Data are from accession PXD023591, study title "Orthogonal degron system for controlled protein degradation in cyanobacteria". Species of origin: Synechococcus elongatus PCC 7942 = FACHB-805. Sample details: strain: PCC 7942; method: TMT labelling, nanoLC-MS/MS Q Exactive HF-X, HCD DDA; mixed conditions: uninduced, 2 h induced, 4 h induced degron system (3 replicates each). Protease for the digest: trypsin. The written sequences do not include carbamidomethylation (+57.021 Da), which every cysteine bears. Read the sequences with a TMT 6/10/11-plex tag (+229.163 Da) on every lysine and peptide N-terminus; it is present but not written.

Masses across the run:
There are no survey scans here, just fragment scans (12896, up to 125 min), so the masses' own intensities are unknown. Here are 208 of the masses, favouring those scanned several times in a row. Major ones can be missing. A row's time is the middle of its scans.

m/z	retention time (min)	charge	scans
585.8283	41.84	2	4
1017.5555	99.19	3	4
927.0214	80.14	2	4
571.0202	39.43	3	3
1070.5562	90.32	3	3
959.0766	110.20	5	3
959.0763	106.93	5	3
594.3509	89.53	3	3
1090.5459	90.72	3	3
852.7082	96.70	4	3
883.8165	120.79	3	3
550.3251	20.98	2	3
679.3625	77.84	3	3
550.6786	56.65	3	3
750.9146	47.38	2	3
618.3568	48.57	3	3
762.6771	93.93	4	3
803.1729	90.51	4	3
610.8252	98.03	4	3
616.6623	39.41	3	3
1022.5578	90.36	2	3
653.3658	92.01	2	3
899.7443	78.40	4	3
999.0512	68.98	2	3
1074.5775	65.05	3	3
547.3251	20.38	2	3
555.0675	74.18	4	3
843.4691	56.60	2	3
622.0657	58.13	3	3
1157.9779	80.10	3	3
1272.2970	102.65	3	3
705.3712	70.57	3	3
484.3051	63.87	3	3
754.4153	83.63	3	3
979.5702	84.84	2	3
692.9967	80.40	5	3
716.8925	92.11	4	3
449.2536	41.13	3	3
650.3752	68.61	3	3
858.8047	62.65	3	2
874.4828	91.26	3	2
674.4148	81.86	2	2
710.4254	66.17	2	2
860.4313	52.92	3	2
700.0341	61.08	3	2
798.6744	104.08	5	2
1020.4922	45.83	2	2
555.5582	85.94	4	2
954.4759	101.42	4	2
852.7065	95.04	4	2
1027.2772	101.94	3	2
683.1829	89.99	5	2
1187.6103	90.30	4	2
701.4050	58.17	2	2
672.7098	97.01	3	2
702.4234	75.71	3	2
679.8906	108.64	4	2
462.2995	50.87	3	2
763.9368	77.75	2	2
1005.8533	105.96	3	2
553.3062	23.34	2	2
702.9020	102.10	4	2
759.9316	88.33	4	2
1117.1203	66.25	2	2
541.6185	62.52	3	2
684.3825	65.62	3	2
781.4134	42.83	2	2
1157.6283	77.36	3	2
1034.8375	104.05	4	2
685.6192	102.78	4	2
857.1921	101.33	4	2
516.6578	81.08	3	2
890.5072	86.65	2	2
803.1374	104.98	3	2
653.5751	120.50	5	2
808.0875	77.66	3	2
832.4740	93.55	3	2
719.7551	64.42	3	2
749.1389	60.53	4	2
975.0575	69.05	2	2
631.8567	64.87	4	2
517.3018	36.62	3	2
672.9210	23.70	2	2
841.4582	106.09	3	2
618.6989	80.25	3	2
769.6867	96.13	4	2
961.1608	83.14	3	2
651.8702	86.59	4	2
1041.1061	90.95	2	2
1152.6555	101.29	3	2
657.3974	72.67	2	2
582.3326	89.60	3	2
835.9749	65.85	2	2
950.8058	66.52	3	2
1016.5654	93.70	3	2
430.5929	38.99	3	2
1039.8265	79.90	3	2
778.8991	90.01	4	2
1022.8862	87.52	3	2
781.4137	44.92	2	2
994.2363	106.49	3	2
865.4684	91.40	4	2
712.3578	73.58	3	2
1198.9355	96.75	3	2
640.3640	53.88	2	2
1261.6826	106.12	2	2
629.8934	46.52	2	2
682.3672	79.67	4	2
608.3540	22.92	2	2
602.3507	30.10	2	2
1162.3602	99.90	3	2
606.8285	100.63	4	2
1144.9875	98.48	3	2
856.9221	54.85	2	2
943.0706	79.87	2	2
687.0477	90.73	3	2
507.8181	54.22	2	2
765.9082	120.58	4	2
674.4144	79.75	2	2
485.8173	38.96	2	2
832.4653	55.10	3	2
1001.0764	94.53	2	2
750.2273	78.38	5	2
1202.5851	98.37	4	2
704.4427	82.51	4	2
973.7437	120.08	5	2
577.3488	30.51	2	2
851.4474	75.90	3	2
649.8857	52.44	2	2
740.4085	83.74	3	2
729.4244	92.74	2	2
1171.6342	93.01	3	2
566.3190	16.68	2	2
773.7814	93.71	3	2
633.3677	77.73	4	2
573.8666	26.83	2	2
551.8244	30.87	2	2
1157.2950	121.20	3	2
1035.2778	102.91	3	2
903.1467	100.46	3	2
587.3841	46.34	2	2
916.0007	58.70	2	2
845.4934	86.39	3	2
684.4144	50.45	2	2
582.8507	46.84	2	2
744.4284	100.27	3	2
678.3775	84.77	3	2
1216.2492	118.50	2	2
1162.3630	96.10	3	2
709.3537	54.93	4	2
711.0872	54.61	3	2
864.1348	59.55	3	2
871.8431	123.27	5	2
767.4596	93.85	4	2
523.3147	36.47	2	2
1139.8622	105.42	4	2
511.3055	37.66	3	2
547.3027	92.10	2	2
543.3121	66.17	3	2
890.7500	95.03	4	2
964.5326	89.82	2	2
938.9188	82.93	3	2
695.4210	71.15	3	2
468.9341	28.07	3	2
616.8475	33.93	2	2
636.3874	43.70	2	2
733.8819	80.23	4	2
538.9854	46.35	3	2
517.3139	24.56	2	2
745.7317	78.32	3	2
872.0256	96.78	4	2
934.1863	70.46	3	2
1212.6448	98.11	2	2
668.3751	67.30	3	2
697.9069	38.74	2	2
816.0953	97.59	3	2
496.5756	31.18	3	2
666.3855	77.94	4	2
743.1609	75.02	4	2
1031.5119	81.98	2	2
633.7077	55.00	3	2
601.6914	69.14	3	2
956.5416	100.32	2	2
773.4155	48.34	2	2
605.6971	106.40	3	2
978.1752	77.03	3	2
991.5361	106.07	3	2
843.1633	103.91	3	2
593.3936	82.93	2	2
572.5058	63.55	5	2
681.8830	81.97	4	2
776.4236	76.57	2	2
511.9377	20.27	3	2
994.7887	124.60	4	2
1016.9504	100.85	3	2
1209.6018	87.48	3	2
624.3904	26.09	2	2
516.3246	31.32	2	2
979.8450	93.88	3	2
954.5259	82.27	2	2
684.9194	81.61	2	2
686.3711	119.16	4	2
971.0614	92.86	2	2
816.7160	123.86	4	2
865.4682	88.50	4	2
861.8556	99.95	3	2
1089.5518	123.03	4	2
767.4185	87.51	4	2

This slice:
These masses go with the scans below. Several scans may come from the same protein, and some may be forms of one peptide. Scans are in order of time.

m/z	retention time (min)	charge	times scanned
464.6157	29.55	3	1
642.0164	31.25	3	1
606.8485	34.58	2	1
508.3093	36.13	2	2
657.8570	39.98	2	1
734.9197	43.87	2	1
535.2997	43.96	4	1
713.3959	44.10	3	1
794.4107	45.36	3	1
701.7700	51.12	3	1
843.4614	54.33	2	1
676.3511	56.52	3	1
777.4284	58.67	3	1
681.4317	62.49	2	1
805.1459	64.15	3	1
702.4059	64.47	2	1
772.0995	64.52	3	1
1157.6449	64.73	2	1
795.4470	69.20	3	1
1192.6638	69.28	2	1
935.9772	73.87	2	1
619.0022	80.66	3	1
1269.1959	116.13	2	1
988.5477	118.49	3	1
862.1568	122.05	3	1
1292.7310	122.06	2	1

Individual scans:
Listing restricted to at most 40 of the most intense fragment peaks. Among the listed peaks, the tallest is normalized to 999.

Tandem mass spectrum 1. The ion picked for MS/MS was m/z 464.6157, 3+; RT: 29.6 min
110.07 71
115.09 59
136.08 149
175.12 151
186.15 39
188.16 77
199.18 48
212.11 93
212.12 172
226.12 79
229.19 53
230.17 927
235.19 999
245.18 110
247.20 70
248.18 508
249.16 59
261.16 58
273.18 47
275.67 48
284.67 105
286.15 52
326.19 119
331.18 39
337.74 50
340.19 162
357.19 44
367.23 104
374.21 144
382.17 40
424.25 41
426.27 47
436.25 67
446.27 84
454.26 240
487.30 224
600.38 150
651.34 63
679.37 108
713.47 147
Peak assignments: {"175.12": "y1", "374.21": "y3", "487.30": "y4", "600.38": "y5", "713.47": "y6", "367.23": "b1", "454.26": "b2", "679.37": "b4", "340.19": "b4++", "286.15": "y2-NH3", "357.19": "y3-NH3", "436.25": "b2-H2O", "331.18": "b4-H2O++", "426.27": "a2", "110.07": "Imm-H", "230.17": "tag ion"}
Best hit: HSPQLLLAQR (0.99)
From: Coenzyme Q (Ubiquinone) biosynthesis protein Coq4 (Synpcc7942_0768, Q31Q69)

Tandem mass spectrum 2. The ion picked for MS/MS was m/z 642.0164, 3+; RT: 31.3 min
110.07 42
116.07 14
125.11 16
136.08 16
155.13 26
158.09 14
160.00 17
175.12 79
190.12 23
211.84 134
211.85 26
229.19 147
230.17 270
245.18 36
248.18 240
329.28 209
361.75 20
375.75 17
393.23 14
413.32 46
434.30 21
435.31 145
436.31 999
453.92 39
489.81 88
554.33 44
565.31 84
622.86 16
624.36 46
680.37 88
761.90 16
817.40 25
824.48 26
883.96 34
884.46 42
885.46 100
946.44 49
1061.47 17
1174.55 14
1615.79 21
Peak assignments: {"175.12": "y1", "565.31": "y4", "817.40": "y6", "946.44": "y7", "1061.47": "y8", "1174.55": "y9", "393.23": "b1", "375.75": "b2++", "489.81": "b4++", "554.33": "b5++", "622.86": "b6++", "680.37": "b7++", "761.90": "b8++", "158.09": "y1-NH3", "110.07": "Imm-H", "136.08": "Imm-Y", "230.17": "tag ion"}
Best hit: YKIDEHDYQVR (0.99)
From: Translation initiation factor IF-3 (infC, Q31S72)

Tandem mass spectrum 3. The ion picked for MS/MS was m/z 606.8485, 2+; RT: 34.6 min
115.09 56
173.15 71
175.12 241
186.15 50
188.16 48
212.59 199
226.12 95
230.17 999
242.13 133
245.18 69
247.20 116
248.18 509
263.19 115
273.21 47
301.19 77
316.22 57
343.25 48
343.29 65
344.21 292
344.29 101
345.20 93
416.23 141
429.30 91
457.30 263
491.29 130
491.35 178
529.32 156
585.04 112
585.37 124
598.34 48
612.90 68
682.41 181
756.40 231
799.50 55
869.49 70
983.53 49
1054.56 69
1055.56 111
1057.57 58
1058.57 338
Peak assignments: {"175.12": "y1", "756.40": "y6", "869.49": "y7", "344.21": "b1", "457.30": "b2", "682.41": "b4", "316.22": "a1", "429.30": "a2", "598.34": "parent-NH3++", "230.17": "tag ion"}
Best hit: NLPQINER (0.99)
From: Translation initiation factor IF-3 (infC, Q31S72)

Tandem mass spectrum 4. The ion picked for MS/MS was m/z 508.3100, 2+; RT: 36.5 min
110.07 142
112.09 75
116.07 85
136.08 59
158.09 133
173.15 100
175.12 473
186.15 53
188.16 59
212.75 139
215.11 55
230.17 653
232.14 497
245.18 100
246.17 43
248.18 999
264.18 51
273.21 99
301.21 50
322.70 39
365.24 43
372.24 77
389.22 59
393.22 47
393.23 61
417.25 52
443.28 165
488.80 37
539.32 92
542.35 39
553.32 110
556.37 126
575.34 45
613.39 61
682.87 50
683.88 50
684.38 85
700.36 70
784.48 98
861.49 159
Peak assignments: {"175.12": "y1", "232.14": "y2", "301.21": "b1", "372.24": "b2", "443.28": "b3", "556.37": "b4", "784.48": "b6", "158.09": "y1-NH3", "215.11": "y2-NH3", "273.21": "a1", "112.09": "Imm-R-NH3", "230.17": "tag ion"}
Best hit: AAAILDGR (0.95)
From: Bifunctional protein FolD (folD, Q31Q60)

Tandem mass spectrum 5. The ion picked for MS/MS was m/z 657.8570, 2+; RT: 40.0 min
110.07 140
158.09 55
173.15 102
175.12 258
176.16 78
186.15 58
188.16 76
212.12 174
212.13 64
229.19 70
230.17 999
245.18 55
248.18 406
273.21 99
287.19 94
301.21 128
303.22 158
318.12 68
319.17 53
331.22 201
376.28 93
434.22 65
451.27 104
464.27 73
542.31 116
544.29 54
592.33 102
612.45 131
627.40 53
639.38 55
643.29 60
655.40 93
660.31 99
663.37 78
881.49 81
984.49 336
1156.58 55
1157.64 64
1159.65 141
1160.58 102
Peak assignments: {"175.12": "y1", "434.22": "y3", "660.31": "y5", "984.49": "y8", "331.22": "b1", "542.31": "b3", "655.40": "b4", "881.49": "b6", "158.09": "y1-NH3", "318.12": "y2-NH3", "643.29": "y5-NH3", "303.22": "a1", "627.40": "a4", "230.17": "tag ion"}
Best hit: TPNLPEVCR (0.99)
From: Bifunctional protein FolD (folD, Q31Q60)

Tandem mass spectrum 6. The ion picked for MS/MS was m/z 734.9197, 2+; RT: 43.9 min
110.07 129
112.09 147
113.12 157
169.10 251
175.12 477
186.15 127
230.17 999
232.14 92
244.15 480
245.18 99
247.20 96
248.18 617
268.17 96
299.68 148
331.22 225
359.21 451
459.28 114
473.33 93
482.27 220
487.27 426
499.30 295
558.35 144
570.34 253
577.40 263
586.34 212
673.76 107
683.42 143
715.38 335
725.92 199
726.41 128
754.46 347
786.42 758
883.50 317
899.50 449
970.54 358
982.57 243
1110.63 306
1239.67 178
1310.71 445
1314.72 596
Peak assignments: {"175.12": "y1", "232.14": "y2", "499.30": "y5", "570.34": "y6", "683.42": "y7", "754.46": "y8", "883.50": "y9", "982.57": "y10", "1110.63": "y11", "359.21": "b1", "487.27": "b2", "586.34": "b3", "715.38": "b4", "786.42": "b5", "899.50": "b6", "970.54": "b7", "482.27": "y5-NH3", "331.22": "a1", "459.28": "a2", "558.35": "a3", "725.92": "parent-H2O++", "726.41": "parent-NH3++", "169.10": "int. AP", "268.17": "int. PAV", "112.09": "Imm-R-NH3", "230.17": "tag ion"}
Best hit: EQVEAIAPAVGR (0.99)
From: Bifunctional protein FolD (folD, Q31Q60)

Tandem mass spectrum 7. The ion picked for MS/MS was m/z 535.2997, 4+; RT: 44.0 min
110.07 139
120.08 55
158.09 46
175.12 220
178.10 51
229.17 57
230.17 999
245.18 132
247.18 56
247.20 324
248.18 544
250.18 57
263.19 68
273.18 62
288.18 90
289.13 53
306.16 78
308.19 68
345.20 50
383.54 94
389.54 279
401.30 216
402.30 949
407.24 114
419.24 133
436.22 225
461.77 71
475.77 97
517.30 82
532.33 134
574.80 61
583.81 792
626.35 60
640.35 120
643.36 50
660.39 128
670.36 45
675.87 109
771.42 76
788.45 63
Peak assignments: {"175.12": "y1", "306.16": "y2", "419.24": "y3", "532.33": "y4", "660.39": "y5", "788.45": "y6", "407.24": "b5++", "475.77": "b6++", "583.81": "b8++", "389.54": "b8+++", "640.35": "b9++", "675.87": "b10++", "158.09": "y1-NH3", "289.13": "y2-NH3", "643.36": "y5-NH3", "771.42": "y6-NH3", "574.80": "b8-H2O++", "110.07": "Imm-H", "230.17": "tag ion"}
Best hit: GREIQHTDLAQQLLMR (0.99)
From: Translation initiation factor IF-3 (infC, Q31S72)

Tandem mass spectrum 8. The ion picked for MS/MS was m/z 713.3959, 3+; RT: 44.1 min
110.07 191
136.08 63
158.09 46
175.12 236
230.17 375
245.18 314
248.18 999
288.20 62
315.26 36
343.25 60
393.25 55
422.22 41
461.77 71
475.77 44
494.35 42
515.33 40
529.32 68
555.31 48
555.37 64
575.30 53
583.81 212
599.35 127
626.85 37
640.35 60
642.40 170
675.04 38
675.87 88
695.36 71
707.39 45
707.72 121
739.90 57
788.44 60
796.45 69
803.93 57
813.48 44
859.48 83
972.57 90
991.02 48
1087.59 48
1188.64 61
Same neutral mass as scan 7, at another charge and at about the same time. The peaks in common include scan 7's b6++, b8++, b9++, b10++, y1 and y6.
Peak assignments: {"175.12": "y1", "788.44": "y6", "859.48": "y7", "972.57": "y8", "1087.59": "y9", "1188.64": "y10", "813.48": "b5", "475.77": "b6++", "583.81": "b8++", "640.35": "b9++", "675.87": "b10++", "739.90": "b11++", "803.93": "b12++", "158.09": "y1-NH3", "555.31": "b3-NH3", "796.45": "b5-NH3", "575.30": "b8-NH3++", "707.39": "parent-H2O+++", "707.72": "parent-NH3+++", "110.07": "Imm-H", "230.17": "tag ion"}
Best hit: GREIQHTDLAQQLLMR (0.99)
From: Translation initiation factor IF-3 (infC, Q31S72)

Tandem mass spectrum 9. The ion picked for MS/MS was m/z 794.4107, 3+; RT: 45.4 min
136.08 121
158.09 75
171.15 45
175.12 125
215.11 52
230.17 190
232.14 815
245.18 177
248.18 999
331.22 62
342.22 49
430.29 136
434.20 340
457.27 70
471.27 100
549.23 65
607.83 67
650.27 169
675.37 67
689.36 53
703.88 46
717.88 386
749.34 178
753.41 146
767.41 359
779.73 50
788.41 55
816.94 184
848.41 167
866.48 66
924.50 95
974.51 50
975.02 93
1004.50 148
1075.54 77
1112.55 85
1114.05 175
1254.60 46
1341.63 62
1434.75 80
Peak assignments: {"175.12": "y1", "232.14": "y2", "434.20": "y4", "549.23": "y5", "650.27": "y6", "749.34": "y7", "848.41": "y8", "1004.50": "y10", "1254.60": "y12", "1341.63": "y13", "331.22": "b1", "430.29": "b2", "342.22": "b4++", "471.27": "b6++", "607.83": "b9++", "689.36": "b10++", "1434.75": "b11", "717.88": "b11++", "767.41": "b12++", "816.94": "b13++", "866.48": "b14++", "974.51": "b16++", "1075.54": "b18++", "158.09": "y1-NH3", "215.11": "y2-NH3", "924.50": "b6-NH3", "788.41": "parent-H2O+++", "136.08": "Imm-Y", "230.17": "tag ion", "975.02": "b16++ iso1"}
Best hit: TVPREEVSSYGVVVTDSDGR (0.99)
From: UTP--glucose-1-phosphate uridylyltransferase (cugP, Q31LR6)

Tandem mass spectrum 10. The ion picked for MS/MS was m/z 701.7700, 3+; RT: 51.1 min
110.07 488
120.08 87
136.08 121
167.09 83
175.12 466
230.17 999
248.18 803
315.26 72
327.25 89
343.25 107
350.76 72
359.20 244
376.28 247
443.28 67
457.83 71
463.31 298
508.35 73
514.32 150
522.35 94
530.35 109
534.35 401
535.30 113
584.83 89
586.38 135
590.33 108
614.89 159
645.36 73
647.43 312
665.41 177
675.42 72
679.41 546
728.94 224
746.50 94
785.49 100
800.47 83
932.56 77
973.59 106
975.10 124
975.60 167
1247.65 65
Peak assignments: {"376.28": "y1", "463.31": "y2", "534.35": "y3", "647.43": "y4", "746.50": "y5", "932.56": "y7", "343.25": "b1", "350.76": "b2++", "457.83": "b4++", "522.35": "b5++", "586.38": "b6++", "614.89": "b7++", "679.41": "b8++", "728.94": "b9++", "785.49": "b10++", "315.26": "a1", "230.17": "tag ion"}
Best hit: IKITEQGEVLASK (0.99)
From: Phosphoenolpyruvate carboxylase (ppc, P06516)

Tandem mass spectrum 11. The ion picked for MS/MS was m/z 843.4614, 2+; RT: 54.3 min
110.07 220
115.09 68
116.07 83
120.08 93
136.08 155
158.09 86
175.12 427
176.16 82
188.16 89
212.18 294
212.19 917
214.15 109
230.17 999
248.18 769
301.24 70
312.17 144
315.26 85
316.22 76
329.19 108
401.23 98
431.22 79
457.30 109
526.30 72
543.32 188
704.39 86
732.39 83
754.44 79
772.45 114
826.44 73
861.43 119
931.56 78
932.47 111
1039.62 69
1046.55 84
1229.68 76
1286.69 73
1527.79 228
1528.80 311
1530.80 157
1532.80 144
Peak assignments: {"175.12": "y1", "329.19": "y3", "401.23": "b3", "732.39": "b6", "861.43": "b7", "932.47": "b8", "1229.68": "b11", "158.09": "y1-NH3", "312.17": "y3-NH3", "316.22": "a2", "704.39": "a6", "136.08": "Imm-Y", "230.17": "tag ion"}
Best hit: GGGPAYEAILAQPGR (0.99)
From: Phosphoenolpyruvate carboxylase (ppc, P06516)

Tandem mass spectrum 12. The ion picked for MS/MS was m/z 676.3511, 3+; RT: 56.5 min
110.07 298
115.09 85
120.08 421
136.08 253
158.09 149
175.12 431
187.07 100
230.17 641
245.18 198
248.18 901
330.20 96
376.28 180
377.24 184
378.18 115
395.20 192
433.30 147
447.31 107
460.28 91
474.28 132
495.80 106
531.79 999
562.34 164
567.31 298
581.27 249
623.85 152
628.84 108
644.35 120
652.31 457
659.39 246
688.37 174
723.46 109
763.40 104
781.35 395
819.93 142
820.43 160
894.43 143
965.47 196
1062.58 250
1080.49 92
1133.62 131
Peak assignments: {"175.12": "y1", "395.20": "y3", "581.27": "y5", "652.31": "y6", "781.35": "y7", "894.43": "y8", "965.47": "y9", "1080.49": "y10", "474.28": "b6++", "1062.58": "b7", "531.79": "b7++", "1133.62": "b8", "567.31": "b8++", "623.85": "b9++", "688.37": "b10++", "158.09": "y1-NH3", "378.18": "y3-NH3", "187.07": "int. DA", "120.08": "Imm-F", "136.08": "Imm-Y", "230.17": "tag ion"}
Best hit: RLFTAEDALEAGEYGR (0.99)
From: Coenzyme Q (Ubiquinone) biosynthesis protein Coq4 (Synpcc7942_0768, Q31Q69)

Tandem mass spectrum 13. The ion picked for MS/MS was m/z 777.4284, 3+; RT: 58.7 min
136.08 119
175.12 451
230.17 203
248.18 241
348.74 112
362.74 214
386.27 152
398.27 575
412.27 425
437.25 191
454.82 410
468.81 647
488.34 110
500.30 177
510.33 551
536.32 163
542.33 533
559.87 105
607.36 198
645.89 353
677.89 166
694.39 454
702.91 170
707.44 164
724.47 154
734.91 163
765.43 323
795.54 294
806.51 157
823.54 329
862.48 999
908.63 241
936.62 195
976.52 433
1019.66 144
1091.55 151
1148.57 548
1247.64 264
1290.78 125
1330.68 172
Peak assignments: {"175.12": "y1", "437.25": "y3", "536.32": "y4", "607.36": "y5", "694.39": "y6", "765.43": "y7", "862.48": "y8", "976.52": "y9", "1091.55": "y10", "1148.57": "y11", "1247.64": "y12", "386.27": "b1", "724.47": "b5", "362.74": "b5++", "823.54": "b6", "412.27": "b6++", "936.62": "b7", "468.81": "b7++", "542.33": "b8++", "677.89": "b11++", "734.91": "b12++", "1330.68": "y13-CH4SO", "707.44": "b5-NH3", "806.51": "b6-NH3", "1019.66": "b8-CH4SO", "1290.78": "b11-CH4SO", "795.54": "a6", "908.63": "a7", "136.08": "Imm-Y", "230.17": "tag ion"}
Best hit: RPGLAVIM(+15.99)VGDNPASAVYVR (0.99)
From: Bifunctional protein FolD (folD, Q31Q60)

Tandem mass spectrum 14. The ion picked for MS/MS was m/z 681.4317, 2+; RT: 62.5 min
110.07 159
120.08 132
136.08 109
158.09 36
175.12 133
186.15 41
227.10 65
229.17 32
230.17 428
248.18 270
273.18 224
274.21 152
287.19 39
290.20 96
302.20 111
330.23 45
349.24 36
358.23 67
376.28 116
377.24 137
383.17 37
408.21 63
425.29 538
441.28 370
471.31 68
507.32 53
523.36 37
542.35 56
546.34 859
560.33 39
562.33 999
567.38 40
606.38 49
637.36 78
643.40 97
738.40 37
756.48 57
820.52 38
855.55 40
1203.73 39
Peak assignments: {"376.28": "y1", "507.32": "y2", "606.38": "y3", "820.52": "y5", "287.19": "b1", "358.23": "b2", "471.31": "b3", "542.35": "b4", "643.40": "b5", "756.48": "b6", "855.55": "b7", "330.23": "a2", "230.17": "tag ion"}
Best hit: GALATIVMK (0.90)
From: UTP--glucose-1-phosphate uridylyltransferase (cugP, Q31LR6)

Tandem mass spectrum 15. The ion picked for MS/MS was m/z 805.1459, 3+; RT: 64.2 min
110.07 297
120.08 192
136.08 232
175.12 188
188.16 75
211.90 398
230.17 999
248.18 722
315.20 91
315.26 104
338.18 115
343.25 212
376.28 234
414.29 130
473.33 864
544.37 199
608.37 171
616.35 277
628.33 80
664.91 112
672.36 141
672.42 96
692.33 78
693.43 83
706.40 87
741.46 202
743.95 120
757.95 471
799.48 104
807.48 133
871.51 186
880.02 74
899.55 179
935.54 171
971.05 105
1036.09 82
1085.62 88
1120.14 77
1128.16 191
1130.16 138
Peak assignments: {"376.28": "y1", "473.33": "y2", "544.37": "y3", "672.42": "y4", "899.55": "y6", "1085.62": "y8", "1036.09": "y15++", "343.25": "b1", "414.29": "b2", "616.35": "b4", "608.37": "b7++", "664.91": "b8++", "693.43": "b9++", "757.95": "b10++", "807.48": "b11++", "871.51": "b12++", "935.54": "b13++", "971.05": "b14++", "315.26": "a1", "799.48": "parent-NH3+++", "230.17": "tag ion"}
Best hit: LASDLKELGEVQQAPK (0.99)
From: Translation initiation factor IF-3 (infC, Q31S72)

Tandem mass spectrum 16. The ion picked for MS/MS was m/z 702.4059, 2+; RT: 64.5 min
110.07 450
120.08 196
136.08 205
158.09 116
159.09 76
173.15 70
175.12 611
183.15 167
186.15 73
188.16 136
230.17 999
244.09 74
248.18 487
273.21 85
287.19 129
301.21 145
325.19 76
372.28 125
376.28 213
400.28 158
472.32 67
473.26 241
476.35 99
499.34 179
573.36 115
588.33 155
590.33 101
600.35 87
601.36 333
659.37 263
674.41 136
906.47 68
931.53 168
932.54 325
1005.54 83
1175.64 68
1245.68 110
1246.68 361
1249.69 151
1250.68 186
Peak assignments: {"175.12": "y1", "287.19": "b1", "400.28": "b2", "499.34": "b3", "659.37": "b4", "158.09": "y1-NH3", "372.28": "a2", "325.19": "int. PIN", "120.08": "Imm-F", "230.17": "tag ion"}
Best hit: GIVCPINFVR (0.99)
From: UPF0033 domain-containing protein (Synpcc7942_2075, Q31LG4)

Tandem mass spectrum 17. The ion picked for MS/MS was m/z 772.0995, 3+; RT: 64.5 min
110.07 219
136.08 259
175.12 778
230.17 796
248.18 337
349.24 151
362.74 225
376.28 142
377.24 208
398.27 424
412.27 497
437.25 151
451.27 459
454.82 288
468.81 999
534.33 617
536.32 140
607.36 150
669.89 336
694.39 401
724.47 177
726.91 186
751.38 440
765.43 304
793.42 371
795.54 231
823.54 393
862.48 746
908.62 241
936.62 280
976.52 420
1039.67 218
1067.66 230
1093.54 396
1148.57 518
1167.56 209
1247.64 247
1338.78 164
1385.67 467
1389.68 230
Against scan 13, this peptide measures about 15.99 Da lighter. Recurring here: scan 13's y4, y5, y6, y7, y8, y9, y11 and y12. Moved by the same mass, divided by the ion's charge: scan 13's b8++ to 534.33, b11++ to 669.89, b12++ to 726.91.
Peak assignments: {"175.12": "y1", "437.25": "y3", "536.32": "y4", "607.36": "y5", "694.39": "y6", "765.43": "y7", "862.48": "y8", "976.52": "y9", "1148.57": "y11", "1247.64": "y12", "724.47": "b5", "362.74": "b5++", "823.54": "b6", "412.27": "b6++", "936.62": "b7", "468.81": "b7++", "1067.66": "b8", "534.33": "b8++", "1338.78": "b11", "669.89": "b11++", "726.91": "b12++", "795.54": "a6", "908.62": "a7", "1039.67": "a8", "136.08": "Imm-Y", "230.17": "tag ion"}
Best hit: RPGLAVIMVGDNPASAVYVR (0.99)
From: Bifunctional protein FolD (folD, Q31Q60)
Likely also present: FATSDLNDLYR, charge 2, m/z 772.40; its peaks: y3 451.27, b5 751.38, y6 793.42, b8 1093.54, y10 1167.56

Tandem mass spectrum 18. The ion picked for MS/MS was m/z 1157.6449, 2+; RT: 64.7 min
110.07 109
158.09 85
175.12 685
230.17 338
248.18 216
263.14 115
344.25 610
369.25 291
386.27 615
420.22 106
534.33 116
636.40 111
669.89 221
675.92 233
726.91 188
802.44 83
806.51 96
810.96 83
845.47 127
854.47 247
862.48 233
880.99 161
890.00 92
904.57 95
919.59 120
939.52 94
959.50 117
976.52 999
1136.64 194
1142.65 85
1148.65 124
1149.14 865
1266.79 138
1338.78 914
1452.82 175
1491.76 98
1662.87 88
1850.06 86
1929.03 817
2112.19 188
Same neutral mass as scan 17, at another charge and at about the same time. The peaks in common include that scan's b11, b11++, b12++, y1, y8 and y9.
Peak assignments: {"175.12": "y1", "862.48": "y8", "976.52": "y9", "1491.76": "y14", "1929.03": "y19", "386.27": "b1", "1338.78": "b11", "669.89": "b11++", "1452.82": "b12", "726.91": "b12++", "810.96": "b14++", "854.47": "b15++", "890.00": "b16++", "939.52": "b17++", "158.09": "y1-NH3", "420.22": "y3-NH3", "959.50": "y9-NH3", "636.40": "b4-NH3", "806.51": "b6-NH3", "919.59": "b7-NH3", "802.44": "b14-NH3++", "845.47": "b15-H2O++", "880.99": "b16-H2O++", "1148.65": "parent-H2O++", "1149.14": "parent-NH3++", "263.14": "int. VY", "230.17": "tag ion"}
Best hit: RPGLAVIMVGDNPASAVYVR (0.90)
From: Bifunctional protein FolD (folD, Q31Q60)

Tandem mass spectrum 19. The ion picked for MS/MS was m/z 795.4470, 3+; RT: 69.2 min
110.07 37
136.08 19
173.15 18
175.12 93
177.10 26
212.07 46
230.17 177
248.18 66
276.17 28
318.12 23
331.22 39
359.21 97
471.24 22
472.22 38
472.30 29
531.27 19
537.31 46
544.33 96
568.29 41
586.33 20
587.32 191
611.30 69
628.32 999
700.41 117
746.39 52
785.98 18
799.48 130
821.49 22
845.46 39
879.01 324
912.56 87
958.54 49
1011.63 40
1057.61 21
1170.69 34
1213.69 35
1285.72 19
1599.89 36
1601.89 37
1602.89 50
Peak assignments: {"175.12": "y1", "531.27": "y4", "628.32": "y5", "586.33": "y8++", "359.21": "b1", "472.30": "b2", "587.32": "b3", "700.41": "b4", "799.48": "b5", "912.56": "b6", "1011.63": "b7", "1213.69": "b9", "785.98": "b10++", "821.49": "b11++", "879.01": "b12++", "318.12": "y2-NH3", "611.30": "y5-NH3", "331.22": "a1", "544.33": "int. DKA", "230.17": "tag ion"}
Best hit: ELDLVLVSDKADPPVCR (0.99)
From: Translation initiation factor IF-3 (infC, Q31S72)

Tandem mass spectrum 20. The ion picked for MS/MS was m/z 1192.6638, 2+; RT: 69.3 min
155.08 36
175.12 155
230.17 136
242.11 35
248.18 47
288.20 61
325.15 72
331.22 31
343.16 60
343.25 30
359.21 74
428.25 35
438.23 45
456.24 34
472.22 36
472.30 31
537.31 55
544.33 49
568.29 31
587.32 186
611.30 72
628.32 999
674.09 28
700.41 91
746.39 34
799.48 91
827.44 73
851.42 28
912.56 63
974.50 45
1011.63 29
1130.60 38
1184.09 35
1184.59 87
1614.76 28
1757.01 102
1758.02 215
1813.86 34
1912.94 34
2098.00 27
Same neutral mass as scan 19, at another charge and at about the same time. Recurring here: that scan's b2, b3, b4, b5, b6, b7, y1 and y5.
Peak assignments: {"175.12": "y1", "628.32": "y5", "359.21": "b1", "472.30": "b2", "587.32": "b3", "700.41": "b4", "799.48": "b5", "912.56": "b6", "1011.63": "b7", "1757.01": "b12", "611.30": "y5-NH3", "331.22": "a1", "544.33": "int. DKA", "230.17": "tag ion"}
Best hit: ELDLVLVSDKADPPVCR (0.99)
From: Translation initiation factor IF-3 (infC, Q31S72)

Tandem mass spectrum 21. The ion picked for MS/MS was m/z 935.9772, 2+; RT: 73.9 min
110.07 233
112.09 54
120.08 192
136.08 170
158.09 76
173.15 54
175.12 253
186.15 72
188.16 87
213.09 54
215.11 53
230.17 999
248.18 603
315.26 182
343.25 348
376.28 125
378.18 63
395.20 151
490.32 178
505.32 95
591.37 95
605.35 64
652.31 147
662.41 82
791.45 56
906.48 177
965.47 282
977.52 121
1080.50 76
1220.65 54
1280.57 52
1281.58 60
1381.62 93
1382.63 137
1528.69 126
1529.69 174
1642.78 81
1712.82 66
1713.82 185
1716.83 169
Relative to scan 12, this peptide measures about 156.09 Da lighter. Shared peaks include that scan's y1, y3, y6, y9 and y10. Moved by the same mass: that scan's b7 to 906.48 (b6 here), b8 to 977.52 (b7 here).
Peak assignments: {"175.12": "y1", "395.20": "y3", "652.31": "y6", "965.47": "y9", "1080.50": "y10", "1280.57": "y12", "1381.62": "y13", "1528.69": "y14", "343.25": "b1", "490.32": "b2", "591.37": "b3", "662.41": "b4", "791.45": "b5", "906.48": "b6", "977.52": "b7", "158.09": "y1-NH3", "215.11": "y2-NH3", "378.18": "y3-NH3", "315.26": "a1", "112.09": "Imm-R-NH3", "120.08": "Imm-F", "136.08": "Imm-Y", "230.17": "tag ion", "1281.58": "y12 iso1", "1382.63": "y13 iso1", "1529.69": "y14 iso1"}
Best hit: LFTAEDALEAGEYGR (0.99)
From: Coenzyme Q (Ubiquinone) biosynthesis protein Coq4 (Synpcc7942_0768, Q31Q69)

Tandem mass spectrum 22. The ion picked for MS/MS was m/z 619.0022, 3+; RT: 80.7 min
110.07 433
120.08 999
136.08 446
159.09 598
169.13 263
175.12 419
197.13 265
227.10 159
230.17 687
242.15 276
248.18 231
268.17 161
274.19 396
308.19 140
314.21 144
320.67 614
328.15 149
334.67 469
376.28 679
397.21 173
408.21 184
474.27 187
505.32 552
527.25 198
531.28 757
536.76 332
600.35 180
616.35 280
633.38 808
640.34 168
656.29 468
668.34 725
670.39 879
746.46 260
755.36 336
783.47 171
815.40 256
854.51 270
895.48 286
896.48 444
Peak assignments: {"175.12": "y1", "274.19": "y2", "474.27": "y4", "670.39": "y6", "783.47": "y7", "854.51": "y8", "531.28": "b2", "668.34": "b3", "334.67": "b3++", "815.40": "b4", "408.21": "b4++", "536.76": "b6++", "640.34": "a3", "169.13": "int. PV-CO", "197.13": "int. PV", "268.17": "int. PVA", "397.21": "int. PVAE", "110.07": "Imm-H", "120.08": "Imm-F", "159.09": "Imm-W", "230.17": "tag ion"}
Best hit: WDHFWALPVAEVR (0.99)
From: Coenzyme Q (Ubiquinone) biosynthesis protein Coq4 (Synpcc7942_0768, Q31Q69)

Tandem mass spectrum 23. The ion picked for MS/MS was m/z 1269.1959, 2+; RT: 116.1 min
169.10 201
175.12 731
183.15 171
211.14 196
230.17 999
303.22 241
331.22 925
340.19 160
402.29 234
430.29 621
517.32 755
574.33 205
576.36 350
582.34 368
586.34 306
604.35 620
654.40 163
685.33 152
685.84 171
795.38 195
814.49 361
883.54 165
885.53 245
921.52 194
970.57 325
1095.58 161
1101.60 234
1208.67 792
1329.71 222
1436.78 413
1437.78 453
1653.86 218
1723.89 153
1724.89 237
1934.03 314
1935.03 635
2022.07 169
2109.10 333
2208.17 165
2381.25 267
Peak assignments: {"175.12": "y1", "582.34": "y4", "921.52": "y7", "1095.58": "y9", "1208.67": "y10", "1436.78": "y12", "1723.89": "y15", "1934.03": "y17", "331.22": "b1", "430.29": "b2", "517.32": "b3", "604.35": "b4", "814.49": "b6", "885.53": "b7", "1101.60": "b9", "1329.71": "b11", "586.34": "b4-H2O", "303.22": "a1", "402.29": "a2", "576.36": "a4", "183.15": "int. PL-CO", "211.14": "int. PL", "340.19": "int. PLE", "230.17": "tag ion", "1437.78": "y12 iso1", "1724.89": "y15 iso1", "1935.03": "y17 iso1"}
Best hit: TVSSPLATDLDLSSPLEFFLR (0.99)
From: Phosphoenolpyruvate carboxylase (ppc, P06516)

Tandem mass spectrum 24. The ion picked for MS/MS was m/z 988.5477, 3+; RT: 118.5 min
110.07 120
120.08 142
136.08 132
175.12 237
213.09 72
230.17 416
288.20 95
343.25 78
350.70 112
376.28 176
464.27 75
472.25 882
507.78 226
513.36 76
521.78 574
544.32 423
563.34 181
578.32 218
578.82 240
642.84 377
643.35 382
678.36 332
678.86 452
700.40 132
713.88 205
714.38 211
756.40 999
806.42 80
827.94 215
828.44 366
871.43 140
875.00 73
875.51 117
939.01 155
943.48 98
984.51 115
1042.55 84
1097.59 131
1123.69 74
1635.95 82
Peak assignments: {"175.12": "y1", "544.32": "y4", "756.40": "y6", "871.43": "y7", "984.51": "y8", "1097.59": "y9", "464.27": "b2", "563.34": "b3", "700.40": "b4", "350.70": "b4++", "943.48": "b7", "472.25": "b7++", "1042.55": "b8", "521.78": "b8++", "578.32": "b9++", "642.84": "b10++", "678.36": "b11++", "713.88": "b12++", "827.94": "b14++", "213.09": "int. DP", "110.07": "Imm-H", "136.08": "Imm-Y", "230.17": "tag ion", "578.82": "b9++ iso1", "643.35": "b10++ iso1", "678.86": "b11++ iso1", "714.38": "b12++ iso1", "828.44": "b14++ iso1"}
Best hit: YAVHAGDVIEAALDLVLLDPDLQQR (0.99)
From: Maintenance of carboxysome distribution protein B (mcdB, Q8GJM6)

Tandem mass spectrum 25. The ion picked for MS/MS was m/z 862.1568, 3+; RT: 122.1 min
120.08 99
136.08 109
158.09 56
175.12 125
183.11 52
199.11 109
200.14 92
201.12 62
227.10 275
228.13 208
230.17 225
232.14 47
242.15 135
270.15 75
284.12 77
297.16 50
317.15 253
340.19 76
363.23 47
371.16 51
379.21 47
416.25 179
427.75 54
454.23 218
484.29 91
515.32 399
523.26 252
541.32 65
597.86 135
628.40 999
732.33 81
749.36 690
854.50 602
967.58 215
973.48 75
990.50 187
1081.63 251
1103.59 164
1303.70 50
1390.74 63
Peak assignments: {"175.12": "y1", "232.14": "y2", "379.21": "y3", "523.26": "y5", "749.36": "y7", "990.50": "y9", "1103.59": "y10", "1303.70": "y12", "1390.74": "y13", "416.25": "b1", "515.32": "b2", "628.40": "b3", "854.50": "b5", "967.58": "b6", "1081.63": "b7", "158.09": "y1-NH3", "732.33": "y7-NH3", "973.48": "y9-NH3", "183.11": "int. LS-H2O", "199.11": "int. PE-CO", "200.14": "int. LN-CO", "201.12": "int. LS", "227.10": "int. PE", "228.13": "int. LN", "242.15": "int. LQ", "284.12": "int. PEG", "340.19": "int. LPE", "371.16": "int. PEGS", "454.23": "int. PELN", "120.08": "Imm-F", "230.17": "tag ion"}
Best hit: WVLPELNLSSLLQLPEGSFGR (0.90)
From: Coenzyme Q (Ubiquinone) biosynthesis protein Coq4 (Synpcc7942_0768, Q31Q69)

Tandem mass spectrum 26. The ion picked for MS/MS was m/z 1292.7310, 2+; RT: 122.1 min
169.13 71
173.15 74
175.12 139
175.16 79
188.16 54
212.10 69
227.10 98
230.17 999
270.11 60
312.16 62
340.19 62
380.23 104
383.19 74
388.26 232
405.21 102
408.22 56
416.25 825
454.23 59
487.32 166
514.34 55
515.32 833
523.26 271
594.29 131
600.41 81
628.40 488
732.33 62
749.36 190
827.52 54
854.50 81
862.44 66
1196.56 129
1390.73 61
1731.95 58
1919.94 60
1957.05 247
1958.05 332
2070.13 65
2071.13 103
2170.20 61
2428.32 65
The same neutral mass as scan 25, at another charge and at about the same time. Recurring here: scan 25's b1, b2, b3, b5, y1, y5, y7 and y13.
Peak assignments: {"175.12": "y1", "523.26": "y5", "749.36": "y7", "862.44": "y8", "1390.73": "y13", "1957.05": "y18", "2070.13": "y19", "416.25": "b1", "515.32": "b2", "628.40": "b3", "854.50": "b5", "732.33": "y7-NH3", "388.26": "a1", "487.32": "a2", "600.41": "a3", "227.10": "int. PE", "340.19": "int. LPE", "454.23": "int. PELN", "230.17": "tag ion", "1958.05": "y18 iso1", "2071.13": "y19 iso1"}
Best hit: WVLPELNLSSLLQLPEGSFGR (0.90)
From: Coenzyme Q (Ubiquinone) biosynthesis protein Coq4 (Synpcc7942_0768, Q31Q69)

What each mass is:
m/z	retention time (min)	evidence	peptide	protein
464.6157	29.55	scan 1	HSPQLLLAQR	Coenzyme Q (Ubiquinone) biosynthesis protein Coq4 (Q31Q69)
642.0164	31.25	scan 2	YKIDEHDYQVR	infC
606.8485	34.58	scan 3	NLPQINER	infC
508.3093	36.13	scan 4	AAAILDGR	folD
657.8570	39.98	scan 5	TPNLPEVCR	folD
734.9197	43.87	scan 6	EQVEAIAPAVGR	folD
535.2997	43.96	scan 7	GREIQHTDLAQQLLMR	infC
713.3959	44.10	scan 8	GREIQHTDLAQQLLMR	infC
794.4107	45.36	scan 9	TVPREEVSSYGVVVTDSDGR	cugP
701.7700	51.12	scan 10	IKITEQGEVLASK	ppc
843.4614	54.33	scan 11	GGGPAYEAILAQPGR	ppc
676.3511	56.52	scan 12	RLFTAEDALEAGEYGR	Coenzyme Q (Ubiquinone) biosynthesis protein Coq4 (Q31Q69)
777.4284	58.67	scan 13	RPGLAVIM(+15.99)VGDNPASAVYVR	folD
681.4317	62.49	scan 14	GALATIVMK	cugP
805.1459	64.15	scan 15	LASDLKELGEVQQAPK	infC
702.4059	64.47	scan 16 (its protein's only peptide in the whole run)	GIVCPINFVR	UPF0033 domain-containing protein (Q31LG4) (rests on one peptide)
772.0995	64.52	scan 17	RPGLAVIMVGDNPASAVYVR	folD
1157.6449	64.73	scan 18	RPGLAVIMVGDNPASAVYVR	folD
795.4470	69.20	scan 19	ELDLVLVSDKADPPVCR	infC
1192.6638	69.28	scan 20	ELDLVLVSDKADPPVCR	infC
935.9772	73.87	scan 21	LFTAEDALEAGEYGR	Coenzyme Q (Ubiquinone) biosynthesis protein Coq4 (Q31Q69)
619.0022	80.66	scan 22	WDHFWALPVAEVR	Coenzyme Q (Ubiquinone) biosynthesis protein Coq4 (Q31Q69)
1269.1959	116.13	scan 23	TVSSPLATDLDLSSPLEFFLR	ppc
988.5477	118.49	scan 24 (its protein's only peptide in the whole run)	YAVHAGDVIEAALDLVLLDPDLQQR	mcdB (rests on one peptide)
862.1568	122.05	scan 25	WVLPELNLSSLLQLPEGSFGR	Coenzyme Q (Ubiquinone) biosynthesis protein Coq4 (Q31Q69)
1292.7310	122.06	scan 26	WVLPELNLSSLLQLPEGSFGR	Coenzyme Q (Ubiquinone) biosynthesis protein Coq4 (Q31Q69)

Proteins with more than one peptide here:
- Scans 1, 12, 21, 22, 25 and 26: 5 peptides of Coenzyme Q (Ubiquinone) biosynthesis protein Coq4 (Synpcc7942_0768, Q31Q69). These scans cover residues 28-43, 63-83 and 189-211 of its 218 residues.
- Scans 2, 3, 7, 8, 15, 19 and 20: 5 peptides of Translation initiation factor IF-3 (infC, Q31S72). These scans cover residues 15-22, 54-70, 104-114 and 136-167 of its 184 residues.
- Scans 4, 5, 6, 13, 17 and 18: 4 peptides of Bifunctional protein FolD (folD, Q31Q60). These scans cover residues 2-9, 21-52 and 193-201 of its 289 residues.
- Scans 9 and 14: 2 peptides of UTP--glucose-1-phosphate uridylyltransferase (cugP, Q31LR6). These scans cover residues 136-164 of its 389 residues.
- Scans 10, 11 and 23: 3 peptides of Phosphoenolpyruvate carboxylase (ppc, P06516). These scans cover residues 60-80, 741-755 and 761-773 of its 1053 residues.